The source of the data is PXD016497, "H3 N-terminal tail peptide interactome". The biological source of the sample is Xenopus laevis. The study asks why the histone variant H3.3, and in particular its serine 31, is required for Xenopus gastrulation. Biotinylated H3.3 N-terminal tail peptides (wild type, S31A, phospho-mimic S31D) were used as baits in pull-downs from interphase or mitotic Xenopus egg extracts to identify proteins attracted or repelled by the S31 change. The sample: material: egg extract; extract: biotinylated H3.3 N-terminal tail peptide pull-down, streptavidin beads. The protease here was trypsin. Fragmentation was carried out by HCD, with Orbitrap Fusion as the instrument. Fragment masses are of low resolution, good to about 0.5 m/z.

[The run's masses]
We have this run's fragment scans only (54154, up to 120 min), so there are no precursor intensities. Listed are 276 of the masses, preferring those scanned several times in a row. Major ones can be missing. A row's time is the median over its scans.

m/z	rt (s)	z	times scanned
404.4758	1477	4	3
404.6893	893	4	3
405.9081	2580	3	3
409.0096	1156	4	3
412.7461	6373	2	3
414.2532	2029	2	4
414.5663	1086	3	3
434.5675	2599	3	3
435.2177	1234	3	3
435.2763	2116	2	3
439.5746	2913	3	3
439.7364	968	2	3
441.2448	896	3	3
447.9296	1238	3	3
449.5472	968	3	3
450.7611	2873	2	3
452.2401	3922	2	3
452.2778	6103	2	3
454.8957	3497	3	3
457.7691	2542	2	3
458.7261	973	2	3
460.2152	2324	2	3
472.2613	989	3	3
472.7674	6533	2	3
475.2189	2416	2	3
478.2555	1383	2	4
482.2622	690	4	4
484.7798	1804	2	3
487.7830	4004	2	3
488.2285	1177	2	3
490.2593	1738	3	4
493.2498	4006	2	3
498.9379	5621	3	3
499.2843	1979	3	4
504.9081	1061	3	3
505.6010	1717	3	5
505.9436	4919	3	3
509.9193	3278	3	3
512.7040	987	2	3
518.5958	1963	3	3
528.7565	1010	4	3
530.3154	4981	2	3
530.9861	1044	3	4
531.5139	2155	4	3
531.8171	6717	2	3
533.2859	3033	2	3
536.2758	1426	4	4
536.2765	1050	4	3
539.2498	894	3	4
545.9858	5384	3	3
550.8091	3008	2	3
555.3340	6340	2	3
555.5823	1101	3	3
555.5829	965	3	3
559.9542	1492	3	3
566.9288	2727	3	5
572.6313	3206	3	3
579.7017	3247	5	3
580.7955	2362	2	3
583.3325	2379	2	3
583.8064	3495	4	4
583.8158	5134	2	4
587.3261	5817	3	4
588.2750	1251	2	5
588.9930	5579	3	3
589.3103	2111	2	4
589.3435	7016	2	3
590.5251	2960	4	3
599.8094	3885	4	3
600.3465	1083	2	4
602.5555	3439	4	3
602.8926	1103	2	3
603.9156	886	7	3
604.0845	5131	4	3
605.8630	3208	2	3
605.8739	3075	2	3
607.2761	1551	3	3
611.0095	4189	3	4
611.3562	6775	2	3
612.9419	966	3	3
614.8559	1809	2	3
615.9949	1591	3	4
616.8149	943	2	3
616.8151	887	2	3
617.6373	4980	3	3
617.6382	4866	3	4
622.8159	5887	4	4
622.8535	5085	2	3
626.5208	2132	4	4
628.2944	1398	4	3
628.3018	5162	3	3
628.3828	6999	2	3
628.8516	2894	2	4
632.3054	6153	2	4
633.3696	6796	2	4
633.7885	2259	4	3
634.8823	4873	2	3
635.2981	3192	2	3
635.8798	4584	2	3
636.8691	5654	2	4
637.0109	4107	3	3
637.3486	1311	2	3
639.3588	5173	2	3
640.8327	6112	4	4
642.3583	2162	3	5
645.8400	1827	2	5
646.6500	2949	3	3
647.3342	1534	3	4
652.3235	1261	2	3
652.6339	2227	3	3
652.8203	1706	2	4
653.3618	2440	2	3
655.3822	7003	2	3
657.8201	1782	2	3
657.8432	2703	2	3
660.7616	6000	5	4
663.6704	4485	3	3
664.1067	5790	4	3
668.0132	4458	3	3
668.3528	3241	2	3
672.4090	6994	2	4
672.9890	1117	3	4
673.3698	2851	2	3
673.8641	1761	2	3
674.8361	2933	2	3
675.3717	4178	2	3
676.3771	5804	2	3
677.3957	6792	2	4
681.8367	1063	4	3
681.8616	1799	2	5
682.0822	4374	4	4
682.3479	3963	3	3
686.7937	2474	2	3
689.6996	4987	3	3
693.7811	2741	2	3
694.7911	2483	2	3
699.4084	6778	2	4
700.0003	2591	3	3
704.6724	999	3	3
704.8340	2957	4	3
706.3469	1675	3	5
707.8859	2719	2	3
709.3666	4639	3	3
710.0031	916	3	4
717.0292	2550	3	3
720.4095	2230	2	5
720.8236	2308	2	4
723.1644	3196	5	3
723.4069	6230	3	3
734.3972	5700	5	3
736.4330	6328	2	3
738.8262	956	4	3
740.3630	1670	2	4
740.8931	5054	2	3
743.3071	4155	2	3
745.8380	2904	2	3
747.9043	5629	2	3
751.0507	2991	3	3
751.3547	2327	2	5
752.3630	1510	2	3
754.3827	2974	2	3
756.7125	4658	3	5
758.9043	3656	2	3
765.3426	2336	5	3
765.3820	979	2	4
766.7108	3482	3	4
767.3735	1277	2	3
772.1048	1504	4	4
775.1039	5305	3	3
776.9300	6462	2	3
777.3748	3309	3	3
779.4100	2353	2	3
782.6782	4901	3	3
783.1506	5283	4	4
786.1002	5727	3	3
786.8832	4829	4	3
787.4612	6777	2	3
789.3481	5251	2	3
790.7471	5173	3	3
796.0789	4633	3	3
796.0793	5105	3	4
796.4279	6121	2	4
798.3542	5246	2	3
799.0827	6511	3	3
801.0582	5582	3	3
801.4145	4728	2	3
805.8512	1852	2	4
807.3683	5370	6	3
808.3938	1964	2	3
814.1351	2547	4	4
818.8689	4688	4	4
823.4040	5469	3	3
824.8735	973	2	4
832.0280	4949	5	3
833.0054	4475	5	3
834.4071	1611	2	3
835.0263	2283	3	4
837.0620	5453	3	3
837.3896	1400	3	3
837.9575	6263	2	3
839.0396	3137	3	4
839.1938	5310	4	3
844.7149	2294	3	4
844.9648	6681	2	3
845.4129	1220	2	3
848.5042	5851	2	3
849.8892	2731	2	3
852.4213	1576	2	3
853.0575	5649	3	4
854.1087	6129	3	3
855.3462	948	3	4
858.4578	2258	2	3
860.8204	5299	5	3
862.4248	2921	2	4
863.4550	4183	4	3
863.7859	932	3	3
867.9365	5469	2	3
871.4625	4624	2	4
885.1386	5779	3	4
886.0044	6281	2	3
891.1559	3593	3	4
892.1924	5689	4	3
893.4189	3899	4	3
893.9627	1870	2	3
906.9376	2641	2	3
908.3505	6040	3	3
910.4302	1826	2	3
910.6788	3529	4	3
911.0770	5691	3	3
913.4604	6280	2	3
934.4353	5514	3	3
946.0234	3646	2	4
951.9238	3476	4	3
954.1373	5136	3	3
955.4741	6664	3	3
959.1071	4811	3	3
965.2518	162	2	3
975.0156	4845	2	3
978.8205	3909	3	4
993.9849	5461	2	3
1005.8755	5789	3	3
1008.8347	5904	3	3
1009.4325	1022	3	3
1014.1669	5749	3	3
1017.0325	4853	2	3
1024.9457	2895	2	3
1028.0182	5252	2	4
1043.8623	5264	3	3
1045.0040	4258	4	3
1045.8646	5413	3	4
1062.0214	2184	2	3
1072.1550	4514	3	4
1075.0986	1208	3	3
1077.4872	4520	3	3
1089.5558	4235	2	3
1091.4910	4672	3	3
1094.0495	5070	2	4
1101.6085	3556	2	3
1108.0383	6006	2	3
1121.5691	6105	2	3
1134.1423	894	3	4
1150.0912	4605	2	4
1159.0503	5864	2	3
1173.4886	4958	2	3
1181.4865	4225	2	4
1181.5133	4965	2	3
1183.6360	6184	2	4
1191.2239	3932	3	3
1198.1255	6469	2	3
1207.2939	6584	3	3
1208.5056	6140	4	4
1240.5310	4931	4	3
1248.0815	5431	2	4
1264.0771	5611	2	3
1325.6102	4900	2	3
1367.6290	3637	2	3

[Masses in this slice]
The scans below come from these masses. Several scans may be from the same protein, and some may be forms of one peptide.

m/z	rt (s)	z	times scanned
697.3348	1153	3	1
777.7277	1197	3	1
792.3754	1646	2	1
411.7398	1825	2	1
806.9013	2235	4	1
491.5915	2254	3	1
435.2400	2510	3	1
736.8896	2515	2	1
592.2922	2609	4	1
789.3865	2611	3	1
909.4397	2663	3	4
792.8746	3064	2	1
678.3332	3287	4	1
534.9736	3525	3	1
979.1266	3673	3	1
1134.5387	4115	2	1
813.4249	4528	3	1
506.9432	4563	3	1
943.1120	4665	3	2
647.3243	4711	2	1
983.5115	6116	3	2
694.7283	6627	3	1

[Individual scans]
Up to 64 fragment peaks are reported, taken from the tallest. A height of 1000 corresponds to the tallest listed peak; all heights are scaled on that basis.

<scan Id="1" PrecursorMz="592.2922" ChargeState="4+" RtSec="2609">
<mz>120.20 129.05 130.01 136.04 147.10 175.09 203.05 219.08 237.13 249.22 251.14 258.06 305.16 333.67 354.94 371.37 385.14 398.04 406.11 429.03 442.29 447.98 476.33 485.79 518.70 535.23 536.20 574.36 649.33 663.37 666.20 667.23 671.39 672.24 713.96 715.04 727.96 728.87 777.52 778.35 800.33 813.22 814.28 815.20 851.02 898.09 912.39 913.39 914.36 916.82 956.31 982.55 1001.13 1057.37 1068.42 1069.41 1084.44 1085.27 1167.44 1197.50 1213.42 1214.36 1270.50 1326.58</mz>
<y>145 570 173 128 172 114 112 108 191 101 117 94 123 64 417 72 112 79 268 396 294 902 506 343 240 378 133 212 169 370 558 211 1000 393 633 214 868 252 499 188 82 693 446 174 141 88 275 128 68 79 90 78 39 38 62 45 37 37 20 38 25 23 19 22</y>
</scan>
Assignment: KEEGEAFAREHGLVFMETSAK, probability 99%
Identified fragments: 129.05 y1-18, 147.10 y1, 258.06 b2, 305.16 y3, 333.67 y6(2+), 406.11 y4, 429.03 b11(3+), 447.98 b12(3+), 485.79 b13(3+), 518.70 b14(3+), 535.23 y5, 536.20 y5 iso1, 574.36 b10(2+), 666.20 y6, 667.23 y6 iso1, 671.39 b12(2+), 727.96 b13(2+), 777.52 b14(2+), 813.22 y7, 814.28 y7 iso1, 851.02 b15(2+), 912.39 y8, 913.39 y8 iso1, 916.82 b16(2+)

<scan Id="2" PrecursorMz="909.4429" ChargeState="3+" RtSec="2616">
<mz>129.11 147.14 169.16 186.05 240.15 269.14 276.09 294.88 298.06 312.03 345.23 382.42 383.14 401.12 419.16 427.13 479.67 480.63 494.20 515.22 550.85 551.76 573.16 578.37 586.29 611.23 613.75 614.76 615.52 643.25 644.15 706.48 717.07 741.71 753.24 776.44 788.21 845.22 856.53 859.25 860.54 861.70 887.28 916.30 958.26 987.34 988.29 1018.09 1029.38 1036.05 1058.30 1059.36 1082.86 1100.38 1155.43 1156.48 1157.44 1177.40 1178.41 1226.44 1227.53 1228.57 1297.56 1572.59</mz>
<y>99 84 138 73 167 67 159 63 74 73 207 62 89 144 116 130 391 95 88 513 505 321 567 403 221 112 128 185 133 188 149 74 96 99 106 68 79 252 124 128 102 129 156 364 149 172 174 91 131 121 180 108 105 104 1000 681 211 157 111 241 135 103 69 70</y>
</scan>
Assignment: LASM(ox)PSGGAVAAAAGGGSAAPAAGGSAAPAEEK, probability 99%
Identified fragments: 276.09 y2, 401.12 b4-18, 419.16 b4, 479.67 b11(2+), 494.20 y11(2+), 515.22 b12(2+), 550.85 b13(2+), 573.16 y5, 578.37 y13(2+), 586.29 b14(2+), 613.75 y14(2+), 614.76 b15(2+), 643.25 b16(2+), 644.15 y6, 706.48 b18-18(2+), 717.07 b8, 788.21 b9, 859.25 y9, 887.28 b10, 916.30 y10, 958.26 b11, 987.34 y11, 1029.38 b12, 1058.30 y12, 1059.36 y12 iso1, 1100.38 b13, 1155.43 y13, 1156.48 y13 iso1, 1226.44 y14, 1227.53 y14 iso1, 1297.56 y15

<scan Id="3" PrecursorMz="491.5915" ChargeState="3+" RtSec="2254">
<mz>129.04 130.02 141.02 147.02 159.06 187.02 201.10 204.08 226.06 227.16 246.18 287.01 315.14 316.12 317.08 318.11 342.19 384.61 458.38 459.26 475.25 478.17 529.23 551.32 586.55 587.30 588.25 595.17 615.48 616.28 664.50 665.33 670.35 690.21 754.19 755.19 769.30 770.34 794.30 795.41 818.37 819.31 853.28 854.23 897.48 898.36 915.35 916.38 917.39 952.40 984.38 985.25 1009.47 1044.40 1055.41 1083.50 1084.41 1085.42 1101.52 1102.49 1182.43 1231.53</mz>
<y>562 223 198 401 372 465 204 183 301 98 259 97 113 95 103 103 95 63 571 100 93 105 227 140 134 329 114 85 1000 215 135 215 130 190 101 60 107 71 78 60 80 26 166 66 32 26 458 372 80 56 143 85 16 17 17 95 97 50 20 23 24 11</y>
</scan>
Assignment: GSVGAGEPKCPLMVK, probability 99%
Identified fragments: 129.04 y1-18, 147.02 y1, 226.06 b3-18, 246.18 y2, 458.38 y8(2+), 551.32 y10(2+), 586.55 y11(2+), 587.30 y5, 588.25 y5 iso1, 615.48 y12(2+), 665.33 y13(2+), 690.21 y6, 818.37 y7, 819.31 y7 iso1, 915.35 y8, 1044.40 y9, 1083.50 y10-18, 1101.52 y10

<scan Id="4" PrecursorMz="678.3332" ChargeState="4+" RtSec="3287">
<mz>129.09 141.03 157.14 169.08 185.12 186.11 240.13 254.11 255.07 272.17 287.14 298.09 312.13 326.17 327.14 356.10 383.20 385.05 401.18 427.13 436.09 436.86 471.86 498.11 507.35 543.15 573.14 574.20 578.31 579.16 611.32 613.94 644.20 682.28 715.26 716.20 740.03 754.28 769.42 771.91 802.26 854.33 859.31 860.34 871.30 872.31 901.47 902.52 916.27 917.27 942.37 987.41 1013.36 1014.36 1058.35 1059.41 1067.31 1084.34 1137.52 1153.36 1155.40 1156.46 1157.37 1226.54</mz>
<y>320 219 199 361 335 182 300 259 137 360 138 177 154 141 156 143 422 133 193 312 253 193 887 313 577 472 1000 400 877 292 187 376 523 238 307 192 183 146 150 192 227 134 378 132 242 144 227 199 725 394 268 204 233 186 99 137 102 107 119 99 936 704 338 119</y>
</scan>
Compared with scan 2, the neutral mass is about 16.00 Da lighter. Shared peaks include that scan's y5, y9, y10, y11, y12, y14 and y14(2+). Shifted by that mass: scan 2's b10 to 871.30, b11 to 942.37, b12 to 1013.36, b13 to 1084.34.
Assignment: LASMPSGGAVAAAAGGGSAAPAAGGSAAPAEEK, probability 99%
Identified fragments: 129.09 y1-18, 157.14 a2, 185.12 b2, 254.11 b3-18, 272.17 b3, 287.14 y5(2+), 385.05 b4-18, 573.14 y5, 574.20 y5 iso1, 578.31 y13(2+) or b14(2+), 613.94 y14(2+), 644.20 y6 or b7, 715.26 y7, 754.28 b9-18, 769.42 b20-18(2+) or y19-18(2+), 802.26 y8, 859.31 y9, 860.34 y9 iso1, 871.30 b10, 872.31 b10 iso1, 916.27 y10, 917.27 y10 iso1, 942.37 b11, 987.41 y11, 1013.36 b12, 1014.36 b12 iso1, 1058.35 y12, 1084.34 b13, 1137.52 b14-18 or y13-18, 1153.36 b30(2+), 1155.40 y13 or b14, 1226.54 y14

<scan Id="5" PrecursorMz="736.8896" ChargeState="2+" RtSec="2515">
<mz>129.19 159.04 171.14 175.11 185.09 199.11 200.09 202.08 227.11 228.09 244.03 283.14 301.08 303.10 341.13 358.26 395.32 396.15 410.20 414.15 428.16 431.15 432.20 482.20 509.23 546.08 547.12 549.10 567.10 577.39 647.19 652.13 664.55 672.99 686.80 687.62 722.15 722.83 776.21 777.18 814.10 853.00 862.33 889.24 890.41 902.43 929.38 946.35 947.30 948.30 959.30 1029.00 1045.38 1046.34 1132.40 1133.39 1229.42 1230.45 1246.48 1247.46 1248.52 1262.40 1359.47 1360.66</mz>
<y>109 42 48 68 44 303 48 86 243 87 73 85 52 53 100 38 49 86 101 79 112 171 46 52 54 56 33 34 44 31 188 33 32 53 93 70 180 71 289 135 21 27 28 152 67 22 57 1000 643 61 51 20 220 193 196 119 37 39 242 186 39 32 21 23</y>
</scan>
Assignment: ILNSVGIETDQQR, probability 99%
Identified fragments: 175.11 y1, 199.11 a2, 227.11 b2, 303.10 y2, 341.13 b3, 410.20 b4-18, 414.15 y3-17, 428.16 b4, 431.15 y3, 432.20 y3 iso1, 509.23 b5-18, 546.08 y4, 567.10 b6-17, 647.19 y5, 776.21 y6, 777.18 y6 iso1, 889.24 y7, 890.41 y7 iso1, 929.38 y8-17, 946.35 y8, 947.30 y8 iso1, 1045.38 y9, 1132.40 y10, 1133.39 y10 iso1, 1229.42 y11-17, 1246.48 y11, 1247.46 y11 iso1, 1359.47 y12

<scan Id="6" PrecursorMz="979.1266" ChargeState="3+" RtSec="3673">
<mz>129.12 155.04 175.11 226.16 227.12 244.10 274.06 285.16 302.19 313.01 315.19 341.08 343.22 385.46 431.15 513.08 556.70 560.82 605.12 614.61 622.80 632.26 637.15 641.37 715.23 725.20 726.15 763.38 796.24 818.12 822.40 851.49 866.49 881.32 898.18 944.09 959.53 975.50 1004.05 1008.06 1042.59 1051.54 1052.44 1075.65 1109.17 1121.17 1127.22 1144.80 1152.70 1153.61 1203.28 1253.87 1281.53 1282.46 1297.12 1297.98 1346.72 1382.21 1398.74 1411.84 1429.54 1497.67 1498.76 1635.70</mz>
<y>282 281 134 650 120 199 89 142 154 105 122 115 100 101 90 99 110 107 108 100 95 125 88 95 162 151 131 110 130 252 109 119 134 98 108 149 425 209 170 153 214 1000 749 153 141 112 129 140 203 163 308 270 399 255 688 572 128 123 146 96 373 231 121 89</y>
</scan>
Assignment: ATAVSTTSDPSPWHSEPVTSTAAFASSSR, probability 99%
Identified fragments: 155.04 b2-18, 175.11 y1, 226.16 b3-18, 244.10 b3, 315.19 a4, 343.22 b4, 632.26 b7, 641.37 y13(2+), 725.20 y7, 763.38 b15(2+), 796.24 y8, 818.12 y16(2+), 898.18 y26(3+), 959.53 y18(2+), 1042.59 y20-18(2+), 1051.54 y20(2+), 1109.17 y21(2+), 1152.70 y22(2+), 1203.28 y23(2+), 1253.87 y24(2+), 1281.53 y13, 1282.46 y13 iso1, 1297.12 y25(2+), 1346.72 y26(2+), 1382.21 y27(2+), 1497.67 y15, 1498.76 y15 iso1

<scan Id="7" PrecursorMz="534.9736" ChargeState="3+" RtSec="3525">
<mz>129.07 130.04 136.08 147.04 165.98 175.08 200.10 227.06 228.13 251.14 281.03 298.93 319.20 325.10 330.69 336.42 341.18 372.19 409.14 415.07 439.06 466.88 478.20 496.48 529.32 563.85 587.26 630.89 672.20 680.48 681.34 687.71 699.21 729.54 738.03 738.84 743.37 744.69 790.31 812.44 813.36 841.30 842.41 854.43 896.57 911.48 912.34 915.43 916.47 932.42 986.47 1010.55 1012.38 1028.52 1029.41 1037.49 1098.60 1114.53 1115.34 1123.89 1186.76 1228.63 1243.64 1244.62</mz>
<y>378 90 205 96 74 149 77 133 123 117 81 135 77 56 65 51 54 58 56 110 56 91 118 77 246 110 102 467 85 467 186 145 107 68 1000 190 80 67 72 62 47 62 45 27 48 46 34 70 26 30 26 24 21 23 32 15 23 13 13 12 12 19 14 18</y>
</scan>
Assignment: KDVSQIFNNILRR, probability 99%
Identified fragments: 175.08 y1, 227.06 b2-17, 325.10 b3-18, 415.07 y10-18(3+), 466.88 y7(2+) or b8(2+), 529.32 p-18(3+), 587.26 y9(2+), 630.89 y10(2+), 680.48 y11(2+), 738.03 y12(2+)

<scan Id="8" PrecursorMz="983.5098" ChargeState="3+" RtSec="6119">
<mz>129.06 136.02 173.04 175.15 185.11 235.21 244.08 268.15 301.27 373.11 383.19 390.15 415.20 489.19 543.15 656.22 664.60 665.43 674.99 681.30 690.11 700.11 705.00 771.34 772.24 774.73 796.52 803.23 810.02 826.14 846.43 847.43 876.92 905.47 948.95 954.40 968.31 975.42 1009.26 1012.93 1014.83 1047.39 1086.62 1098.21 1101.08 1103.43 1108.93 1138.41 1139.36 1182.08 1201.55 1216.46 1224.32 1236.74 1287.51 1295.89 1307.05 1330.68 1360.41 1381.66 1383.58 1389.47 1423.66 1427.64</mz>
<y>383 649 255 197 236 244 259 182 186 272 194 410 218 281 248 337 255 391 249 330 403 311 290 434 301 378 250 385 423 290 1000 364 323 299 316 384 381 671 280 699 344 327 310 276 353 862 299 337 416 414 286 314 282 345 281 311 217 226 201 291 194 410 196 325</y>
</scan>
Assignment: ATLVSDIVGGKDTAVYAAIQEGVNSVNEK, probability 99%
Identified fragments: 129.06 y1-18, 136.02 imm(Y), 173.04 b2, 268.15 b3-18, 373.11 y3-17, 390.15 y3, 489.19 y4, 846.43 y8, 847.43 y8 iso1, 954.40 y18(2+), 975.42 y9, 1047.39 y20(2+), 1103.43 y10, 1182.08 y23(2+), 1216.46 y11, 1287.51 y12, 1427.64 b15

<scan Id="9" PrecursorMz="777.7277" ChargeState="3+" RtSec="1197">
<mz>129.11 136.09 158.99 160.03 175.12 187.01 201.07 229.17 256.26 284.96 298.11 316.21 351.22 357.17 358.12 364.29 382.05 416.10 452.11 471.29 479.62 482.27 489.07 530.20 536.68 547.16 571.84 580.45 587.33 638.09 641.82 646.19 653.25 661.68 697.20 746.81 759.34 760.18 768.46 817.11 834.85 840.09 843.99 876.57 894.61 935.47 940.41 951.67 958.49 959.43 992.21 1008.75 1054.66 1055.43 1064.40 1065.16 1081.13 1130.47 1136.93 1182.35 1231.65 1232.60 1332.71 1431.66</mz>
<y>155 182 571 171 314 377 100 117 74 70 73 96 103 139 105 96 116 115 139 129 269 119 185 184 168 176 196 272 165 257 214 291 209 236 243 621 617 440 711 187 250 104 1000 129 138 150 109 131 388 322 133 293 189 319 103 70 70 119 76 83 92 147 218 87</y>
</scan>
Assignment: SVENNTPASVTTGDPETDKKIK, probability 99%
Identified fragments: 129.11 y1-18, 158.99 a2, 187.01 b2, 298.11 b3-18, 316.21 b3 or y5(2+), 843.99 y16(2+), 894.61 y17(2+), 940.41 y8-18, 951.67 y18(2+), 958.49 y8, 1008.75 y19(2+), 1130.47 y10, 1231.65 y11, 1332.71 y12, 1431.66 y13

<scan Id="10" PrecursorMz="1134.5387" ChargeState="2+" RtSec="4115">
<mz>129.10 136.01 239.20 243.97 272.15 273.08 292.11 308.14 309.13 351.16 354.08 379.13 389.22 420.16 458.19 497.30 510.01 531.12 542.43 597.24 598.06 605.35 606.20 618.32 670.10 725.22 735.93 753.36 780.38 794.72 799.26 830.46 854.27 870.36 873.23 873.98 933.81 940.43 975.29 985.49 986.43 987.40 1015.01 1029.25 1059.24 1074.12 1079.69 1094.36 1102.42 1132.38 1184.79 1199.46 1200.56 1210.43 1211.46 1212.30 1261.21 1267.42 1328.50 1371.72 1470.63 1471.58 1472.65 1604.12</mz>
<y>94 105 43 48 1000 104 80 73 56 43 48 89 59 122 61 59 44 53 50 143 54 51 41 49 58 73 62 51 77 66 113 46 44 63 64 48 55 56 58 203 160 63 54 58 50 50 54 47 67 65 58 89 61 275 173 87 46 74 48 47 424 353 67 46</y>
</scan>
Assignment: SYGAYQQPYPQPYQPLDPR, probability 99%
Identified fragments: 136.01 imm(Y), 272.15 y2, 308.14 b3, 351.16 a4, 379.13 b4, 597.24 y5, 598.06 y5 iso1, 670.10 b6, 725.22 y6, 735.93 y12(2+), 780.38 b7-18, 870.36 y7-18, 985.49 y8, 986.43 y8 iso1, 1210.43 y10, 1211.46 y10 iso1, 1470.63 y12, 1471.58 y12 iso1

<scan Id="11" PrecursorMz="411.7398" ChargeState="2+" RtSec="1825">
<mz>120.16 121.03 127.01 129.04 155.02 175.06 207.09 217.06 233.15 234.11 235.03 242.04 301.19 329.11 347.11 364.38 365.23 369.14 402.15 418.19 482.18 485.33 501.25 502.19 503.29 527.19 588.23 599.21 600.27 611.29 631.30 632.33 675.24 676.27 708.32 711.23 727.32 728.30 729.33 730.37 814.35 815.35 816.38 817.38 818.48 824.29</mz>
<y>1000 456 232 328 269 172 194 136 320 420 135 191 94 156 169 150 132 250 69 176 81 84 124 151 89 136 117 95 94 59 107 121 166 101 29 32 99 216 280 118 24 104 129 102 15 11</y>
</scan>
Assignment: FSAVALSK, probability 85%
Identified fragments: 129.04 y1-18, 207.09 a2, 217.06 b2-18 or y2-17, 234.11 y2, 235.03 b2, 329.11 y3-18 or y7-18(2+), 347.11 y3, 418.19 y4, 588.23 y6, 675.24 y7

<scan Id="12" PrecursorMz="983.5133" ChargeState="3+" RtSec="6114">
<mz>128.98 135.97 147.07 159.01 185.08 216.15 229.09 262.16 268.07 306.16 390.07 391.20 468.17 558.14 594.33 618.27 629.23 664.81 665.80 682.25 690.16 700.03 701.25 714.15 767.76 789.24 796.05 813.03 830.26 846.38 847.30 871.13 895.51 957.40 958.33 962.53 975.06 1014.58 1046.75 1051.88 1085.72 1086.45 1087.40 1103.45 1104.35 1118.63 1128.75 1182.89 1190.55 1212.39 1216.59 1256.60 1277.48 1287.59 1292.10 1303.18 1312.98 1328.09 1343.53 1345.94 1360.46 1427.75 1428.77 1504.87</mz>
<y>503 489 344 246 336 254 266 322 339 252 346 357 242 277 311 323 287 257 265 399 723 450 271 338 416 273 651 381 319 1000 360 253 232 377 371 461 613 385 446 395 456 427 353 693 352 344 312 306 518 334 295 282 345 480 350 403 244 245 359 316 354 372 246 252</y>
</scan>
The same precursor as scan 8 and at about the same time. Recurring here: scan 8's b15, y3, y8, y10, y11 and y12.
Assignment: ATLVSDIVGGKDTAVYAAIQEGVNSVNEK, probability 99%
Identified fragments: 128.98 y1-18, 135.97 imm(Y), 147.07 y1, 390.07 y3, 558.14 y5-18, 629.23 b13(2+), 664.81 b14(2+), 690.16 y6, 714.15 b15(2+), 789.24 y7, 796.05 b16(2+), 846.38 y8, 847.30 y8 iso1, 895.51 b10-18, 1051.88 b21(2+), 1103.45 y10, 1104.35 y10 iso1, 1216.59 y11, 1287.59 y12, 1328.09 b27-18(2+), 1427.75 b15, 1428.77 b15 iso1

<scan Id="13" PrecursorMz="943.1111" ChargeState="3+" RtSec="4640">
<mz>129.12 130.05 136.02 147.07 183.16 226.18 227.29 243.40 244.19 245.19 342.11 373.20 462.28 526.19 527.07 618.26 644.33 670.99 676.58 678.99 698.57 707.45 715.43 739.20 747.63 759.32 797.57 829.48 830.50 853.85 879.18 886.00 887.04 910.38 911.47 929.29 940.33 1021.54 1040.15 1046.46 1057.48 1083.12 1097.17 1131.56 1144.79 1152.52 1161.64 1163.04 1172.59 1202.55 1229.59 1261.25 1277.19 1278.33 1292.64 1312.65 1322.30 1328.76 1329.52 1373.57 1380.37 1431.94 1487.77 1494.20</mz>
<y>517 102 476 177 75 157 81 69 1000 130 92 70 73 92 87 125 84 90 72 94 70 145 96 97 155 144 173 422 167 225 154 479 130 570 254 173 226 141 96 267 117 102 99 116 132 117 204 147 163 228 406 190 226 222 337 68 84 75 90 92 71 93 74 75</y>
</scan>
Assignment: no confident match

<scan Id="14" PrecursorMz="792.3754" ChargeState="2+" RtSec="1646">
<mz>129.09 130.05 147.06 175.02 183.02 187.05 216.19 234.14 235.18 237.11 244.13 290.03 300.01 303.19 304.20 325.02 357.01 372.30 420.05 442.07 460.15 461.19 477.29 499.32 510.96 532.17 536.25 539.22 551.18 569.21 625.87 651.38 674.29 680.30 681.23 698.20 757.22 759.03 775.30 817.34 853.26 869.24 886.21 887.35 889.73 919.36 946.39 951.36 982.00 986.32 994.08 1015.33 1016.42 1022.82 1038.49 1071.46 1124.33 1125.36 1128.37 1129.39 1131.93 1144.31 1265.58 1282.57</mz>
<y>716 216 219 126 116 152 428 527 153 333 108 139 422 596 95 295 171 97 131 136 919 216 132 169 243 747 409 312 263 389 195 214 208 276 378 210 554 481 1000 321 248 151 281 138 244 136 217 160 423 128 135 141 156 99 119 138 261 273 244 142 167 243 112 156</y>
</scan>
Assignment: (pyro)-QESKLEEPAEPESK, probability 98%
Identified fragments: 147.06 y1, 234.14 y2, 300.01 a3, 442.07 y4-18, 460.15 y4, 461.19 y4 iso1, 551.18 b5-18, 569.21 b5, 681.23 b6-17, 698.20 b6, 757.22 y7, 869.24 y8-17, 886.21 y8, 887.35 y8 iso1, 1015.33 y9, 1124.33 b10, 1128.37 y10, 1129.39 y10 iso1

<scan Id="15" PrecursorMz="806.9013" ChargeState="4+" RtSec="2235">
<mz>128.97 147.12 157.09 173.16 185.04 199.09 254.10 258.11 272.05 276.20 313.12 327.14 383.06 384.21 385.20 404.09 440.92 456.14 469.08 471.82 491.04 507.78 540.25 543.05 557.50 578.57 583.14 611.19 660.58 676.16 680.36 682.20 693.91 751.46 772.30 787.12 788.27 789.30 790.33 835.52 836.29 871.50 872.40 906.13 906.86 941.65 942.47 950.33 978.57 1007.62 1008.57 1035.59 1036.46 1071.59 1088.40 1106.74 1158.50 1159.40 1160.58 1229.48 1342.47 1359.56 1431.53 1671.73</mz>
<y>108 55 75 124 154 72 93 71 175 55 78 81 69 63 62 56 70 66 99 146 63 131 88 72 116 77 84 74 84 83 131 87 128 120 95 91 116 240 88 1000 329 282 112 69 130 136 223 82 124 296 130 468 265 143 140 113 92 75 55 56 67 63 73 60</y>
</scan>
Against scan 4, the neutral mass is about 514.27 Da heavier. The peaks in common include scan 4's b2, b3 and b11. Shifted by that mass: that scan's y7 to 1229.48 (y11 here).
Assignment: LASMPSGGAVAAAAGGGSAAPAAGGSAAPAEEKKEEK, probability 99%
Identified fragments: 128.97 y1-18, 147.12 y1, 157.09 a2, 185.04 b2, 254.10 b3-18, 258.11 y2-18, 272.05 b3, 276.20 y2, 471.82 b11(2+), 751.46 y15(2+), 772.30 b9, 787.12 y16(2+), 835.52 y17(2+), 906.86 y19(2+), 941.65 y33(3+) or y20-17(2+), 942.47 b11, 950.33 y20(2+), 978.57 y21(2+), 1035.59 y23(2+), 1106.74 y25(2+), 1158.50 y10, 1159.40 y10 iso1, 1229.48 y11

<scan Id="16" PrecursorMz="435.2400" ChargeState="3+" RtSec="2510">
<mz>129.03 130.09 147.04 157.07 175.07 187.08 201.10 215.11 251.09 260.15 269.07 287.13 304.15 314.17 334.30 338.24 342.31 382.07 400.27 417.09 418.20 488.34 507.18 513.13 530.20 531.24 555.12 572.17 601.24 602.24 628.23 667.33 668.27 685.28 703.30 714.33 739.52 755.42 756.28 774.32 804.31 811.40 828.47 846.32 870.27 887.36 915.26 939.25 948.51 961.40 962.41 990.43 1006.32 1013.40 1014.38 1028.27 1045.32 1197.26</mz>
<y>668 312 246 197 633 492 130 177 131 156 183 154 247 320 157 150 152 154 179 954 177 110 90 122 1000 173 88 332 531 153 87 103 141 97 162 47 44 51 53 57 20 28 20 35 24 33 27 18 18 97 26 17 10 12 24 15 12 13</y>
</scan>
Assignment: TLKDNMALLER, probability 99%
Identified fragments: 157.07 y1-18, 175.07 y1, 187.08 a2, 215.11 b2, 287.13 y2-17 or b5(2+), 304.15 y2, 400.27 y3-17, 417.09 y3, 418.20 y3 iso1, 513.13 y4-17, 530.20 y4, 531.24 y4 iso1, 572.17 b5, 601.24 y5, 602.24 y5 iso1, 685.28 b6-18, 703.30 b6, 714.33 y6-18, 756.28 b7-18, 774.32 b7, 828.47 y7-18, 846.32 y7, 870.27 b8-17, 887.36 b8, 961.40 y8, 962.41 y8 iso1

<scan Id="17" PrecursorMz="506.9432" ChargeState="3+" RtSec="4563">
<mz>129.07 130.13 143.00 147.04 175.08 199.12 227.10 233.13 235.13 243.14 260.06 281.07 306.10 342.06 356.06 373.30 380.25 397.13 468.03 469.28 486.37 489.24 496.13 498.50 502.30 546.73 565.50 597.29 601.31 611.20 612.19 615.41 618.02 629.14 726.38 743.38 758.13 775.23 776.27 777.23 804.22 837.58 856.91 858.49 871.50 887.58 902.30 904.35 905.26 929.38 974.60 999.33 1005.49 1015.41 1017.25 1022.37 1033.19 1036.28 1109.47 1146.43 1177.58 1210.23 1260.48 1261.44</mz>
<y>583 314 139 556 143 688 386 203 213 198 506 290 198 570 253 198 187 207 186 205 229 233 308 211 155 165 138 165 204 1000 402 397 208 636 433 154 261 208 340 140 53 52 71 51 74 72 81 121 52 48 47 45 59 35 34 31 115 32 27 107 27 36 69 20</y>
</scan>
Assignment: EERVDFQELLLK, probability 99%
Identified fragments: 129.07 y1-18, 147.04 y1, 243.14 y2-17, 260.06 y2, 373.30 y3, 397.13 b3-18, 469.28 y4-17, 486.37 y4, 496.13 b4-18, 597.29 y5-18, 601.31 a5, 611.20 b5-18, 612.19 b5-18 iso1, 615.41 y5, 629.14 b5, 743.38 y6, 776.27 b6, 777.23 b6 iso1, 904.35 b7, 905.26 b7 iso1, 1005.49 y8, 1015.41 b8-18, 1033.19 b8, 1146.43 b9, 1260.48 y10, 1261.44 y10 iso1

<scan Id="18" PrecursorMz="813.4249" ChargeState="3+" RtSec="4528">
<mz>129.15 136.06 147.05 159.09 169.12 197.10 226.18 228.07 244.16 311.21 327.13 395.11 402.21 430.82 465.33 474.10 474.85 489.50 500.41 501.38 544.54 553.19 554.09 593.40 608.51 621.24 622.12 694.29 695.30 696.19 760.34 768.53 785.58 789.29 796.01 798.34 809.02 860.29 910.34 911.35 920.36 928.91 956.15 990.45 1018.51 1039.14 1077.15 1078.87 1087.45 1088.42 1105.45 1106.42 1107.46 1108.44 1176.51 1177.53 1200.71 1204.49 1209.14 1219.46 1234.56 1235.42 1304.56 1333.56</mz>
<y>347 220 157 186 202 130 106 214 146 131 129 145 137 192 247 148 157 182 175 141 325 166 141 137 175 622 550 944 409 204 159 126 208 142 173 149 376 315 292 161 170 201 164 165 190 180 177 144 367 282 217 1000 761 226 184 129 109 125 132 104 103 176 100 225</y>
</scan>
Assignment: RGPNPVPAASASVQPVTDPFAFGR, probability 99%
Identified fragments: 129.15 a1, 311.21 b6(2+) or b3, 395.11 b8(2+), 430.82 b9(2+), 474.10 b10(2+), 553.19 b12(2+), 621.24 b6, 694.29 y6, 695.30 y6 iso1, 789.29 b8, 860.29 b9, 910.34 y8, 911.35 y8 iso1, 990.45 a11, 1018.51 b11, 1087.45 b12-18, 1105.45 b12, 1106.42 y10, 1107.46 y10 iso1, 1204.49 b13, 1234.56 y11, 1333.56 y12

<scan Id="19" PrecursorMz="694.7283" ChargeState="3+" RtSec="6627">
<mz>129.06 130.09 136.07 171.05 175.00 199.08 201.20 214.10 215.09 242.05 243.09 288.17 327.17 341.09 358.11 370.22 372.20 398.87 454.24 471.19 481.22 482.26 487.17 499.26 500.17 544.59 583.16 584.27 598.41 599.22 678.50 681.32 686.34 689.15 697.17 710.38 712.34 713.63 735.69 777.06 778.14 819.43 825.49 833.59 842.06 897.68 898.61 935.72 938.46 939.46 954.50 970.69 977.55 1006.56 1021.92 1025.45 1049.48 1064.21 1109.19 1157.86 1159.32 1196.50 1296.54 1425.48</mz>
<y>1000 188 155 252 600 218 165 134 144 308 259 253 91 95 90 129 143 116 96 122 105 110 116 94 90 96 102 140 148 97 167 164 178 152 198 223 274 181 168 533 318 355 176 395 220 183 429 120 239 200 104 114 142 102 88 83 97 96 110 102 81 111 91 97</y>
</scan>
Assignment: IQKENVLLKELEDLELGV, probability 99%
Identified fragments: 175.00 y2, 214.10 a2, 242.05 b2, 288.17 y3, 370.22 b3, 471.19 a4, 481.22 b4-18, 482.26 b4-17, 499.26 b4, 598.41 b10(2+), 686.34 y12(2+), 710.38 b12-18(2+), 712.34 b6, 735.69 y13(2+), 777.06 b13(2+), 825.49 b7, 833.59 b14(2+), 938.46 b8, 954.50 b16(2+)

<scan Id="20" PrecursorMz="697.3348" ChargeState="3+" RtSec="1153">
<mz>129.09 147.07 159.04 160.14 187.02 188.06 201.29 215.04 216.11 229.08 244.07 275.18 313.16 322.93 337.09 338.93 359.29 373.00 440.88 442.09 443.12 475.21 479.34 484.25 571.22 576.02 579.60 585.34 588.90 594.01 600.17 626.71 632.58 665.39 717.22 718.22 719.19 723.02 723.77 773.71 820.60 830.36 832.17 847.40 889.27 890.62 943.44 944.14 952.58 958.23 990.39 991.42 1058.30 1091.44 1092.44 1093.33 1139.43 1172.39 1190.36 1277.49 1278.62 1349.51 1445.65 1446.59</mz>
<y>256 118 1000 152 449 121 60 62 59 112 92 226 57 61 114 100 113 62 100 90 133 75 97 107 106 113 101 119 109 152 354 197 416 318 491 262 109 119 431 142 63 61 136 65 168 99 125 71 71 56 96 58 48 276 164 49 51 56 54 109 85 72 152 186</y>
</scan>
Relative to scan 9, this peptide measures about 241.18 Da lighter. Recurring here: that scan's b2. Shifted by that mass, divided by the ion's charge: that scan's y8 to 717.22 (y6 here), y10 to 889.27 (y8 here), y11 to 990.39 (y9 here), y12 to 1091.44 (y10 here), y16(2+) to 723.77 (y14(2+) here).
Assignment: SVENNTPASVTTGDPETDKK, probability 99%
Identified fragments: 147.07 y1, 159.04 a2, 187.02 b2, 275.18 y2, 359.29 y6(2+), 717.22 y6, 718.22 y6 iso1, 723.77 y14(2+), 773.71 y15(2+), 889.27 y8, 943.44 y18-18(2+), 952.58 y18(2+), 990.39 y9, 991.42 y9 iso1, 1091.44 y10, 1092.44 y10 iso1, 1277.49 y12, 1278.62 y12 iso1, 1445.65 y14

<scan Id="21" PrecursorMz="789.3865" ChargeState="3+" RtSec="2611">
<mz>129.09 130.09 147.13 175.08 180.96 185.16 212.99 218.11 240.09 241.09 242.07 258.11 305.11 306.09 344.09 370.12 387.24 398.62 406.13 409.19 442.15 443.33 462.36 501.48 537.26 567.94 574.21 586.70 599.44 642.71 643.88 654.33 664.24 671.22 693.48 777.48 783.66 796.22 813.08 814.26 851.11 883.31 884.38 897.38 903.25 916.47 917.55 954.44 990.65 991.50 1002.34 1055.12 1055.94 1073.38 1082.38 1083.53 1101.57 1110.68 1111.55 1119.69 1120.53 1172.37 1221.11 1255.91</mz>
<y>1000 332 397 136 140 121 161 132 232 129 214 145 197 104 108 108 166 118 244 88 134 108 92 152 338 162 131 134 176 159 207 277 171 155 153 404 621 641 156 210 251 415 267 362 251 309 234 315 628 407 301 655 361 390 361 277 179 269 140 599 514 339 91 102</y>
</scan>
The same neutral mass as scan 1, at another charge and at about the same time. The peaks in common include that scan's b10(2+), b12(2+), b14(2+), b15(2+), b16(2+), y1, y3 and y4.
Assignment: KEEGEAFAREHGLVFMETSAK, probability 99%
Identified fragments: 129.09 y1-18, 147.13 y1, 218.11 y2, 240.09 b2-18, 258.11 b2, 305.11 y3, 370.12 b3-17, 387.24 b3, 406.13 y4, 567.94 b15(3+), 574.21 b10(2+), 642.71 b11(2+), 671.22 b12(2+), 777.48 b14(2+), 783.66 p-18(3+), 851.11 b15(2+), 897.38 y16(2+), 916.47 b16(2+), 990.65 y18(2+), 1055.12 y19(2+), 1082.38 y10, 1083.53 y10 iso1, 1101.57 b20-18(2+), 1110.68 b20(2+) or y20-18(2+), 1119.69 y20(2+)

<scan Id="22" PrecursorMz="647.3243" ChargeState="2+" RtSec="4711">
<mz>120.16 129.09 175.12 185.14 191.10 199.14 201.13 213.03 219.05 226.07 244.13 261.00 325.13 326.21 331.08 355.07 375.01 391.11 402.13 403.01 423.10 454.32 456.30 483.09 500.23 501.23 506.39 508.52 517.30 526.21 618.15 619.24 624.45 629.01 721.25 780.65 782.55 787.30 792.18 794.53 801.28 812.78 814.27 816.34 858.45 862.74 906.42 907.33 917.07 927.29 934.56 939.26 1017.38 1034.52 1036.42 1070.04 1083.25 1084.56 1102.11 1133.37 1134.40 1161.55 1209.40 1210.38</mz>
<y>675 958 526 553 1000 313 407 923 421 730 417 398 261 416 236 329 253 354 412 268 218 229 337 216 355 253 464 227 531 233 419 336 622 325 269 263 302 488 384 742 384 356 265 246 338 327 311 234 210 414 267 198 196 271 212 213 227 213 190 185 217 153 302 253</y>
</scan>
Assignment: no reliable match

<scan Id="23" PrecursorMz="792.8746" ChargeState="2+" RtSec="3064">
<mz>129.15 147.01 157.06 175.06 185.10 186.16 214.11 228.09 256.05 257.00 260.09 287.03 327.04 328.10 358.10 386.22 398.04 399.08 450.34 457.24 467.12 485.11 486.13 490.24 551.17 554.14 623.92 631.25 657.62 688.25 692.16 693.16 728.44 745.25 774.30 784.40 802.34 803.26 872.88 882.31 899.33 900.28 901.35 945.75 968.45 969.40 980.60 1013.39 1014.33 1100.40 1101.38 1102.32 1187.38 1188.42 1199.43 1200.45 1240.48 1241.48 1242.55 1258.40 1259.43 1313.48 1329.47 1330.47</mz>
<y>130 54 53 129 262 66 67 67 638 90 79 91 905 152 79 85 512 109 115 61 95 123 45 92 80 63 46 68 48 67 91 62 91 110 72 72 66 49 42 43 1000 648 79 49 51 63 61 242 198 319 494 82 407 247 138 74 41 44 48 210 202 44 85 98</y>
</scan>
Assignment: (ac)-AAAAASSNPGGGPEMVR, probability 99%
Identified fragments: 175.06 y1, 185.10 b2, 228.09 a3, 256.05 b3, 327.04 b4, 398.04 b5, 399.08 b5 iso1, 450.34 y9(2+), 457.24 a6, 467.12 b6-18, 485.11 b6, 486.13 b6 iso1, 551.17 y11(2+), 554.14 b7-18, 631.25 y5, 688.25 y6, 745.25 y7, 802.34 y8, 882.31 y9-17, 899.33 y9, 900.28 y9 iso1, 1013.39 y10, 1014.33 y10 iso1, 1100.40 y11, 1187.38 y12, 1188.42 y12 iso1, 1240.48 y13-18, 1241.48 y13-17, 1258.40 y13, 1259.43 y13 iso1, 1329.47 y14

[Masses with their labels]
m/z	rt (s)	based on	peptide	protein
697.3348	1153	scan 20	SVENNTPASVTTGDPETDKK	eif2a.L
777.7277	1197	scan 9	SVENNTPASVTTGDPETDKKIK	eif2a.L
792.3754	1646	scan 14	(pyro)-QESKLEEPAEPESK	eif2a.L
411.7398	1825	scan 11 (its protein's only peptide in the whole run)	FSAVALSK	uchl1.L (rests on one peptide)
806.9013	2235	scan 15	LASMPSGGAVAAAAGGGSAAPAAGGSAAPAEEKKEEK	rplp2.S
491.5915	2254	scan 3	GSVGAGEPKCPLMVK	TTR of Bos taurus, a contaminant
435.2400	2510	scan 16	TLKDNMALLER	cab39l.S
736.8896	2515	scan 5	ILNSVGIETDQQR	rplp2.S
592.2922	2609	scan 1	KEEGEAFAREHGLVFMETSAK	Ras-related protein Rab-2A (A0A974CKX1)
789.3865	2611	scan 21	KEEGEAFAREHGLVFMETSAK	Ras-related protein Rab-2A (A0A974CKX1)
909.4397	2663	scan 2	LASM(ox)PSGGAVAAAAGGGSAAPAAGGSAAPAEEK	rplp2.S
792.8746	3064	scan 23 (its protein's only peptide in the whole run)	(ac)-AAAAASSNPGGGPEMVR	mapk1.L (rests on one peptide)
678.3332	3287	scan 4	LASMPSGGAVAAAAGGGSAAPAAGGSAAPAEEK	rplp2.S
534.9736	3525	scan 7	KDVSQIFNNILRR	cab39l.S
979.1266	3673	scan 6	ATAVSTTSDPSPWHSEPVTSTAAFASSSR	cabin1.L
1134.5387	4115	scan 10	SYGAYQQPYPQPYQPLDPR	sec16a.L
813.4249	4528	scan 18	RGPNPVPAASASVQPVTDPFAFGR	sec16a.L
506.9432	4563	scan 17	EERVDFQELLLK	cabin1.L
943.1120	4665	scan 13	unlabelled	-
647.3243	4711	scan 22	unlabelled	-
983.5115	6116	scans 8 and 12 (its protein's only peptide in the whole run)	ATLVSDIVGGKDTAVYAAIQEGVNSVNEK	acsbg2 (rests on one peptide)
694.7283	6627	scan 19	IQKENVLLKELEDLELGV	eif2a.L

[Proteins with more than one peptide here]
- Scans 2, 4, 5 and 15: 3 peptides of Large ribosomal subunit protein P2 (rplp2.S, Q6GQC6). These scans cover residues 26-38 and 62-98 of its 115 residues.
- Scans 6 and 17: 2 peptides of Calcineurin-binding protein cabin-1 (cabin1.L, A0A1L8I0F0). These scans cover residues 404-415 and 1993-2021 of its 2143 residues.
- Scans 7 and 16: 2 peptides of calcium-binding protein 39-like (cab39l.S, A0A1L8HAA3). These scans cover residues 20-30 and 95-107 of its 337 residues.
- Scans 9, 14, 19 and 20: 4 peptides of Eukaryotic translation initiation factor 2A (eif2a.L, A0A1L8GAF3). These scans cover residues 498-533 and 563-580 of its 580 residues.
- Scans 10 and 18: 2 peptides of Protein transport protein sec16 (sec16a.L, A0A8J0TIW6). These scans cover residues 30-53 and 1122-1140 of its 2345 residues.